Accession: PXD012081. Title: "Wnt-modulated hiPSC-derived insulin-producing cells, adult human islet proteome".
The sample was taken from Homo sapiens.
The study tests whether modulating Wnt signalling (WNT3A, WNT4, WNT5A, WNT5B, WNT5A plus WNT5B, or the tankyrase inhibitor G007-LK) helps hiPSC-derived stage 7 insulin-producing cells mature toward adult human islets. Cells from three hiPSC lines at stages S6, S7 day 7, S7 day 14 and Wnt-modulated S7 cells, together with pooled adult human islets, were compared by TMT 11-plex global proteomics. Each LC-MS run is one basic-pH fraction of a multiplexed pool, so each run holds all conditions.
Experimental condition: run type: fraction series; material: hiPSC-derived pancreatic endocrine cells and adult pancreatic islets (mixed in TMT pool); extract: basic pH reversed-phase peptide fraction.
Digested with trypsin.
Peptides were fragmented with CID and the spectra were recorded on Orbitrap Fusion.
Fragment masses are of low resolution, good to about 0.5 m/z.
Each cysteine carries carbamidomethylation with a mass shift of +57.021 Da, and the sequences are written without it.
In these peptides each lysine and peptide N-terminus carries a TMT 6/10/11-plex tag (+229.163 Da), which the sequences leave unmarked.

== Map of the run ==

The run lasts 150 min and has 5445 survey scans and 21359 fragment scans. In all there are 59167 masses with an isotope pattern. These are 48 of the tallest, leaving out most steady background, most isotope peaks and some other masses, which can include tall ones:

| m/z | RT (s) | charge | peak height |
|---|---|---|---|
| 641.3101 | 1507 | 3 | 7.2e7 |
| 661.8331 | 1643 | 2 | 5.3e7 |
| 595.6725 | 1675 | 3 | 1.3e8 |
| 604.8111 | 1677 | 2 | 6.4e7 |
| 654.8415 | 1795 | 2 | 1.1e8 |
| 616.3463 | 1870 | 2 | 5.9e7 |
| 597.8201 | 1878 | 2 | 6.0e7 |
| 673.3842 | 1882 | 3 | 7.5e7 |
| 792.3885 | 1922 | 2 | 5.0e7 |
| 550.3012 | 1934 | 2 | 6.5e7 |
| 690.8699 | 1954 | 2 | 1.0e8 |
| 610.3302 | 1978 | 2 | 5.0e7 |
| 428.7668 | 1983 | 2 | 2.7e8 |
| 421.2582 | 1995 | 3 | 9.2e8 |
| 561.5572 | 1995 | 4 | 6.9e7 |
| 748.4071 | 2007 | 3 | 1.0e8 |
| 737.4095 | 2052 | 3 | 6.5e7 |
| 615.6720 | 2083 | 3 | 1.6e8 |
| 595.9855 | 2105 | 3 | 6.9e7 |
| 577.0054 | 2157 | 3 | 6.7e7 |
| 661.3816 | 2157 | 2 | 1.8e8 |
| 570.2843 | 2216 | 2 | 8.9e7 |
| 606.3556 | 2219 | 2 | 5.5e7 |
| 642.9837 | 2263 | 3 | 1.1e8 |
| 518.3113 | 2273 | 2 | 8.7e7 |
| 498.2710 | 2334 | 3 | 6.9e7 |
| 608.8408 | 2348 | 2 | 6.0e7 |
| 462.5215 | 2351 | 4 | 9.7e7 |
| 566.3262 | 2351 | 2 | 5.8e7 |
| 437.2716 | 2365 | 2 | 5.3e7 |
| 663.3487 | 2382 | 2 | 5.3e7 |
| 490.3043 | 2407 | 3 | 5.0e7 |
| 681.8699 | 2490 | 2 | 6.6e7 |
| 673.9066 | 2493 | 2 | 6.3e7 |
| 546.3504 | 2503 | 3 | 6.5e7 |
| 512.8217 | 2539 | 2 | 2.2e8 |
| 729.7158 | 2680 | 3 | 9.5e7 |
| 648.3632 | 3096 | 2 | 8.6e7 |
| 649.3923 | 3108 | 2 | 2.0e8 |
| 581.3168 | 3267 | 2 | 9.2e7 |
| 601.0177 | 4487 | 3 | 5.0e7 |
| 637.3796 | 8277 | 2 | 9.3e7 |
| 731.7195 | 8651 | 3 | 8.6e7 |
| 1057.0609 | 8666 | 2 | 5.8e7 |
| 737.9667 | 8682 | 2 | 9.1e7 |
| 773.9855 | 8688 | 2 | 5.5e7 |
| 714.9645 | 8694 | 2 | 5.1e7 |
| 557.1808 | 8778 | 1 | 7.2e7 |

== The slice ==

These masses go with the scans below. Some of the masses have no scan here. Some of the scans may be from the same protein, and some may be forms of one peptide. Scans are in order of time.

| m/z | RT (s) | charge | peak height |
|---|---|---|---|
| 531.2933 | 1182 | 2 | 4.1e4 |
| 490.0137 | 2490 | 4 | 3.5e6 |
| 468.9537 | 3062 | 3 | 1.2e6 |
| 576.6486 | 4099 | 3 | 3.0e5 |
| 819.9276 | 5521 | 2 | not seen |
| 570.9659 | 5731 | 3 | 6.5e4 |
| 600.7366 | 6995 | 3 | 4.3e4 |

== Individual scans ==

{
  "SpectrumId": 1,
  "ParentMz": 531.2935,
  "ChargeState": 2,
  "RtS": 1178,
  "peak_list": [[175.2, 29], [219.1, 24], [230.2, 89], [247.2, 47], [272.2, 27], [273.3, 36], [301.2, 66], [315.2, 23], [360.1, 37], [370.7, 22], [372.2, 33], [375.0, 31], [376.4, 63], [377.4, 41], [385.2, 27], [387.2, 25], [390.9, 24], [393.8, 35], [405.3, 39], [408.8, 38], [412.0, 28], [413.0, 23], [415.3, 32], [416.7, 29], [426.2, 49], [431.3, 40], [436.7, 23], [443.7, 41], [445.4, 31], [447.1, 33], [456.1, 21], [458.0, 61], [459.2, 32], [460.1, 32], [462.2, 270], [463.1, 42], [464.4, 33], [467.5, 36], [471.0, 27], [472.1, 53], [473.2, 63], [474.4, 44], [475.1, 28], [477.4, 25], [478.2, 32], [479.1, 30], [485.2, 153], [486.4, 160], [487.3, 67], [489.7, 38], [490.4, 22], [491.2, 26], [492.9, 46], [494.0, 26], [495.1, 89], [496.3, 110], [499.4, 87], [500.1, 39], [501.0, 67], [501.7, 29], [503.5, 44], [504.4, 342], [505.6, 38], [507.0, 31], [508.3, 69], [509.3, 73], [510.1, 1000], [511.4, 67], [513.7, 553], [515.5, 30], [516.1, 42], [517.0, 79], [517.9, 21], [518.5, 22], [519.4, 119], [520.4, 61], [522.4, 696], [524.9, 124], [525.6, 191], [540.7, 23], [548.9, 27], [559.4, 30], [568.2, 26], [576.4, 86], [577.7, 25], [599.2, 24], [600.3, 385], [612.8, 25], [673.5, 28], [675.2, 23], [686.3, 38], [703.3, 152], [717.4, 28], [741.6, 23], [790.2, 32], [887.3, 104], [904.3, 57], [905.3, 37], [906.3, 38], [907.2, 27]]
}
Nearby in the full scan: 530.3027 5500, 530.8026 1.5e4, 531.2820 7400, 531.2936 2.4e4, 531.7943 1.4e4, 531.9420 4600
Call: AALDGTER
Match confidence: 90%
Runners-up: EQLSAER 10%
More than one peptide fits the precursor and some of the fragments.
Source protein: Low-density lipoprotein receptor-related protein 5 (LRP5, O75197) (or a close relative)
Peak assignments (first sequence):
- y4, 462.2
- b1 +A, 301.2
- b2 +A, 372.2
- b3 +L, 485.2
- b4 +D, 600.3
- b7 +GTE, 887.3
- a1, 273.3
- parent-H2O(2+), 522.4
- y4 isotope, 463.1

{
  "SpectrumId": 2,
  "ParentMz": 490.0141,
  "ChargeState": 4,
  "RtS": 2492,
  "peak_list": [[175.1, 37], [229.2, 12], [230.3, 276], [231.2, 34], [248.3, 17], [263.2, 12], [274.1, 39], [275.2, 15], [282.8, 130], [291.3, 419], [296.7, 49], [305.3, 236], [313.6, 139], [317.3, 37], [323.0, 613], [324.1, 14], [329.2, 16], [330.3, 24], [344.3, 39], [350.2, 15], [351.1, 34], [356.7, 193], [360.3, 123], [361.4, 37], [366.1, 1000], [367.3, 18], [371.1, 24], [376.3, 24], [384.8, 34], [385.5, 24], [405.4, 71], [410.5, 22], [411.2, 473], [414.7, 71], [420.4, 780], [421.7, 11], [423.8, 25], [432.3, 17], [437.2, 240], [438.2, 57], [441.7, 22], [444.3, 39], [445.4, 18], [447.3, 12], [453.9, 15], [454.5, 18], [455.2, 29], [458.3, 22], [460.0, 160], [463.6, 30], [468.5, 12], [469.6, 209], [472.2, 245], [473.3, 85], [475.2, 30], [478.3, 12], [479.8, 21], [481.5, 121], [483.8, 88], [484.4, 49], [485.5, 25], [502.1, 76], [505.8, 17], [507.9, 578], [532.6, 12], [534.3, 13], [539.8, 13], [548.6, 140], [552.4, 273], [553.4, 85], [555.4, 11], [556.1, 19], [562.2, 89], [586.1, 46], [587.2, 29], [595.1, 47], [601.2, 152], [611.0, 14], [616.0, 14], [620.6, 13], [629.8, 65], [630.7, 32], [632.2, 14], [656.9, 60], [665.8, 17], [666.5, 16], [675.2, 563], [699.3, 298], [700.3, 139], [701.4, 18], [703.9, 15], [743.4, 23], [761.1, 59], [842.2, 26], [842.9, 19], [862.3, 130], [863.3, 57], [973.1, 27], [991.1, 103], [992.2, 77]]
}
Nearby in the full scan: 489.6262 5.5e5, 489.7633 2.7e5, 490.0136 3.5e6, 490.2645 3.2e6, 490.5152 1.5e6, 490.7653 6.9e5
Call: NQHKEYFDYVR
Match confidence: 99%
Source protein: Phytanoyl-CoA hydroxylase-interacting protein-like (PHYHIPL, Q96FC7)
Peak assignments:
- y1 +R, 175.1
- y2 +V, 274.1
- y3 +Y, 437.2
- y4 +D, 552.4
- y5 +F, 699.3
- y6 +Y, 862.3
- y8(2+) +KE, 675.2
- y9(2+) +H, 743.4
- b1 +N, 344.3
- b2 +Q, 472.2
- b3(2+) +H, 305.3
- b4(2+) +K, 483.8
- b5(2+) +E, 548.6
- b5(3+), 366.1
- b6(2+) +Y, 629.8
- b6(3+), 420.4
- b7(3+) +F, 469.6
- b8(3+) +D, 507.9
- b9(3+) +Y, 562.2
- b2-NH3, 455.2
- y3 isotope, 438.2
- b2 isotope, 473.3
- y4 isotope, 553.4
- y5 isotope, 700.3
- y6 isotope, 863.3

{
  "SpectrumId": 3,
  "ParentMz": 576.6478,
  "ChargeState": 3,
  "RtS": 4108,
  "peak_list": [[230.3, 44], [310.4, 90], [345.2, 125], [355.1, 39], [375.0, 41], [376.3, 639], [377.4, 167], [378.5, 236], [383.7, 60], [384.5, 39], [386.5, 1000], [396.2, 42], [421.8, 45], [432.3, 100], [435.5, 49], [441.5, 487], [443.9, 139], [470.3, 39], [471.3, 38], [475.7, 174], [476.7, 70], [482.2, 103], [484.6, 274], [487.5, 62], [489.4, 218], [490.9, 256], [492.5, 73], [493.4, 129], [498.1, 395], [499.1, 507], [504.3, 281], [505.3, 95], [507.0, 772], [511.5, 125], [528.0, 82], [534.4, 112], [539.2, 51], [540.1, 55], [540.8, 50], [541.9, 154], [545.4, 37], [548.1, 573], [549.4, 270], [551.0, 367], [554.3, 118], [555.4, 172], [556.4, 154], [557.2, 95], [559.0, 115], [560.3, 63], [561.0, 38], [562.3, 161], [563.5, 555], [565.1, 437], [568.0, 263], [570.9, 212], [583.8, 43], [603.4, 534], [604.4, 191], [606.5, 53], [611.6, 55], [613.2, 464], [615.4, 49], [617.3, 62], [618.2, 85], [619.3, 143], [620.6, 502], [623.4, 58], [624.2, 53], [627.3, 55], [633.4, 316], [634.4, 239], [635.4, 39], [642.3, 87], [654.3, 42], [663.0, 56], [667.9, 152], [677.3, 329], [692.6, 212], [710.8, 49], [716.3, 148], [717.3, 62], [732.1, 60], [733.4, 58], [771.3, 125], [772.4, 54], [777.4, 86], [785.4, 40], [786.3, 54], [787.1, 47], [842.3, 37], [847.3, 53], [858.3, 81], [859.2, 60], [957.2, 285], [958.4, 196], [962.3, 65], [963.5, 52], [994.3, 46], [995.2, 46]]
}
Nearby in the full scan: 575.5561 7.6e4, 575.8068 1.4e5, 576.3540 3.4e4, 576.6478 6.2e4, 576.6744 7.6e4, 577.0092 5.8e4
Call: DHHFDMINIK
Match confidence: 99%
Source protein: NADH dehydrogenase [ubiquinone] 1 alpha subcomplex assembly factor 4 (NDUFAF4, Q9P032)
Peak assignments:
- y1 +K, 376.3
- y2 +I, 489.4
- y3 +N, 603.4
- y4 +I, 716.3
- y7(2+) +FDM, 555.4
- y9(2+) +HH, 692.6
- b1 +D, 345.2
- b2 +H, 482.2
- b3 +H, 619.3
- b3(2+), 310.4
- b5(2+) +FD, 441.5
- b6(2+) +M, 507.0
- b7(2+) +I, 563.5
- b8(2+) +N, 620.6
- b9(2+) +I, 677.3
- b5-H2O(2+), 432.3
- b9-H2O(2+), 667.9
- parent-H2O(3+), 570.9
- y1 isotope, 377.4
- y3 isotope, 604.4
- y4 isotope, 717.3

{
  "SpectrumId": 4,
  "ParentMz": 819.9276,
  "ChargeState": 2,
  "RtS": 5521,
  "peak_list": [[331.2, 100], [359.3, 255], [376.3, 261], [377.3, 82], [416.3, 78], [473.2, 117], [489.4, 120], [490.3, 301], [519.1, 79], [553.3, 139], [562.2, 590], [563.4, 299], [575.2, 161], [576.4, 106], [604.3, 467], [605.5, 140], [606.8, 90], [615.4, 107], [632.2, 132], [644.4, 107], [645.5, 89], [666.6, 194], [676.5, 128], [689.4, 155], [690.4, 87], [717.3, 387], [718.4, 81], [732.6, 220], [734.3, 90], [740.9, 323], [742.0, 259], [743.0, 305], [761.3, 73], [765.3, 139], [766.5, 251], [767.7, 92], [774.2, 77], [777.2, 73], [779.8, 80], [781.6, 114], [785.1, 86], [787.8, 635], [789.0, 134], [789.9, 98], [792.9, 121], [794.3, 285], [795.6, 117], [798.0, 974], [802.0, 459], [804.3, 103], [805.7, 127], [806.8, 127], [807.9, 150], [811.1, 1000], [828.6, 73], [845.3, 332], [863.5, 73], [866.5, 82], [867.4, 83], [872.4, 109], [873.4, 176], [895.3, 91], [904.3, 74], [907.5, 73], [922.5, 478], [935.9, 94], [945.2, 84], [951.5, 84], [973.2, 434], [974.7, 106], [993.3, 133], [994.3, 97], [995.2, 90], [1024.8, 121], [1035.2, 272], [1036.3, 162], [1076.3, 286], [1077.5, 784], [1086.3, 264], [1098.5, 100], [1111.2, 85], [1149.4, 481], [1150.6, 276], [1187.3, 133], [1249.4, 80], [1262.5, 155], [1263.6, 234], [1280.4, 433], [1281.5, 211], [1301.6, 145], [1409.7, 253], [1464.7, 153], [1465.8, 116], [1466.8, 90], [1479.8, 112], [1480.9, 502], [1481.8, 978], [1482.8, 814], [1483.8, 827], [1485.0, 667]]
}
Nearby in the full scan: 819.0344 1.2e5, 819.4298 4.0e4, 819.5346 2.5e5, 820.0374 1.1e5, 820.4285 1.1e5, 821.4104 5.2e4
Call: EMNIQQLTNYR
Match confidence: 99%
Source protein: Calretinin (CALB2, P22676)
Peak assignments:
- y4, 553.3
- y6 +QL, 794.3
- y7 +Q, 922.5
- y9 +NI, 1149.4
- y9(2+), 575.2
- y10 +M, 1280.4
- b1 +E, 359.3
- b2 +M, 490.3
- b3 +N, 604.3
- b4 +I, 717.3
- b5 +Q, 845.3
- b6 +Q, 973.2
- b7 +L, 1086.3
- b9 +TN, 1301.6
- b10 +Y, 1464.7
- y6-NH3, 777.2
- y7-H2O, 904.3
- y10-H2O, 1262.5
- a1, 331.2
- a4, 689.4
- parent-H2O(2+), 811.1
- b3 isotope, 605.5
- b4 isotope, 718.4
- y10 isotope, 1281.5
- b10 isotope, 1465.8

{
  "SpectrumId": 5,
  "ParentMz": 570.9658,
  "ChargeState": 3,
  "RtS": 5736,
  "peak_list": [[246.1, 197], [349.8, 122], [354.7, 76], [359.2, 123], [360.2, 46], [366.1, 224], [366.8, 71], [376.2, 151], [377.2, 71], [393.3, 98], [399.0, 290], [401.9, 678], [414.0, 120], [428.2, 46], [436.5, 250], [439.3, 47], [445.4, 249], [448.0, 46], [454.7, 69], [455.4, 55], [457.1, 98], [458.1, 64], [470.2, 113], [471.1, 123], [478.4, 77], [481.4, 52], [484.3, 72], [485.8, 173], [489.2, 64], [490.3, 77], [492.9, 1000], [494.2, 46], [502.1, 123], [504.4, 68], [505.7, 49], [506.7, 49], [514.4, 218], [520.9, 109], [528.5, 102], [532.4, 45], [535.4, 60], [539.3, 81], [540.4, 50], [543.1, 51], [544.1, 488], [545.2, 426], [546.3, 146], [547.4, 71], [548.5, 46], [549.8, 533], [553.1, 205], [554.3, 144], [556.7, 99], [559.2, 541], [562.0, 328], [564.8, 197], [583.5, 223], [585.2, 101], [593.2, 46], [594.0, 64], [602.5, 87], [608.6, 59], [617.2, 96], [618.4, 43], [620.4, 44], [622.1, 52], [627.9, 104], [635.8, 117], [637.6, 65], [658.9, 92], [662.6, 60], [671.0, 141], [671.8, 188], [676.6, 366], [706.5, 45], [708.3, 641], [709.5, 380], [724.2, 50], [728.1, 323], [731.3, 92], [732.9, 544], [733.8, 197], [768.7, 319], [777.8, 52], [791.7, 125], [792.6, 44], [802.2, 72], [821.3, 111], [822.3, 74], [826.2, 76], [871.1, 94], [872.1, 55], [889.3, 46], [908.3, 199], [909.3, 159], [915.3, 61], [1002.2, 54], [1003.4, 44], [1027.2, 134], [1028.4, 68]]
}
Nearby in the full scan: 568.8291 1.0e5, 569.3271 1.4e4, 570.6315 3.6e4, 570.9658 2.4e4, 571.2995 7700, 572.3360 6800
Call: GSDQNASLYWLAR as its M+1 isotope
Match confidence: 99%
Source protein: ATPase WRNIP1 (WRNIP1, Q96S55)
Peak assignments:
- y2 +AR, 246.1
- y3 +L, 359.2
- y5 +YW, 708.3
- y6 +L, 821.3
- y7 +S, 908.3
- y7(2+), 454.7
- y8(2+) +A, 490.3
- b3 +GSD, 489.2
- b4 +Q, 617.2
- b5 +N, 731.3
- b6 +A, 802.2
- b6(2+), 401.9
- b7 +S, 889.3
- b7(2+), 445.4
- b9(2+) +LY, 583.5
- b10(2+) +W, 676.6
- b11(2+) +L, 732.9
- b12(2+) +A, 768.7
- b3-H2O, 471.1
- b8-H2O(2+), 492.9
- parent-H2O(3+), 564.8
- b4 isotope, 618.4
- y6 isotope, 822.3

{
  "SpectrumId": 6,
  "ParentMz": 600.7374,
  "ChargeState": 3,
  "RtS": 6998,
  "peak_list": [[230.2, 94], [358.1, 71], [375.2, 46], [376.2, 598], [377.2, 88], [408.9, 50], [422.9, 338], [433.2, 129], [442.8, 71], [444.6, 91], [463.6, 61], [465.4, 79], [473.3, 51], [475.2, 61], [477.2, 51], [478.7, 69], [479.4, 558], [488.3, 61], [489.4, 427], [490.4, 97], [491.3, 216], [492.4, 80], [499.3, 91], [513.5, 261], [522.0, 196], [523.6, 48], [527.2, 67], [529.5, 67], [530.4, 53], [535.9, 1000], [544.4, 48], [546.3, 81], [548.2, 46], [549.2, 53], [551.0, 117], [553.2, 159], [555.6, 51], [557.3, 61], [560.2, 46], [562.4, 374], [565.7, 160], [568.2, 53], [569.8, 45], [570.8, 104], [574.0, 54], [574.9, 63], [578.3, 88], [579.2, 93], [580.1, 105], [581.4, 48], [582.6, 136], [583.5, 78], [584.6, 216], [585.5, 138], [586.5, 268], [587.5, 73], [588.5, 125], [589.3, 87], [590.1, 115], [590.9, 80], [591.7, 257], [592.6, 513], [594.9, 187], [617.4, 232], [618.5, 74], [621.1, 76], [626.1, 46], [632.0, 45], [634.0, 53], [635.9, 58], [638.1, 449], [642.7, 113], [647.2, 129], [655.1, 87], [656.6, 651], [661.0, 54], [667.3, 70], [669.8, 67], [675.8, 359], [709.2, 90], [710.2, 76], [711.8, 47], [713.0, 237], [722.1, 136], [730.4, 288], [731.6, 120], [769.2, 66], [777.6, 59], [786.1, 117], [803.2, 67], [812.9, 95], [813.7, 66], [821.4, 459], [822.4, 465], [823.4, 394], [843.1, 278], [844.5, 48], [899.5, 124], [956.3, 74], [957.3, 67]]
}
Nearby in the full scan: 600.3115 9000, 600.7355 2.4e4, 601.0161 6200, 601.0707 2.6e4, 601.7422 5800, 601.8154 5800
Call: QKELILQLK
Match confidence: 99%
Source protein: RUN domain-containing protein 1 (RUNDC1, Q96C34)
Peak assignments:
- y1 +K, 376.2
- y2 +L, 489.4
- y3 +Q, 617.4
- y4 +L, 730.4
- y8(2+), 722.1
- b3 +QKE, 844.5
- b5(2+) +LI, 535.9
- b6(2+) +L, 592.6
- b7(2+) +Q, 656.6
- b8(2+) or y8-H2O(2+), 713.0
- parent-H2O(3+), 594.9
- y1 isotope, 377.2
- y2 isotope, 490.4
- y3 isotope, 618.5
- y4 isotope, 731.6

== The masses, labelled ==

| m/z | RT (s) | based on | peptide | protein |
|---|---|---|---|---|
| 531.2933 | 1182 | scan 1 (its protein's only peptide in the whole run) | AALDGTER | LRP5 (or a close relative) (rests on one peptide) |
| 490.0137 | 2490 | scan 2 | NQHKEYFDYVR | PHYHIPL |
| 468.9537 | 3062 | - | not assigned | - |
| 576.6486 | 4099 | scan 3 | DHHFDMINIK | NDUFAF4 |
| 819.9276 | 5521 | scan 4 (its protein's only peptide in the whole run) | EMNIQQLTNYR | CALB2 (rests on one peptide) |
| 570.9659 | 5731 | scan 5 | GSDQNASLYWLAR as its M+1 isotope | WRNIP1 |
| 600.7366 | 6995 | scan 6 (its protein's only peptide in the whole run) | QKELILQLK | RUNDC1 (rests on one peptide) |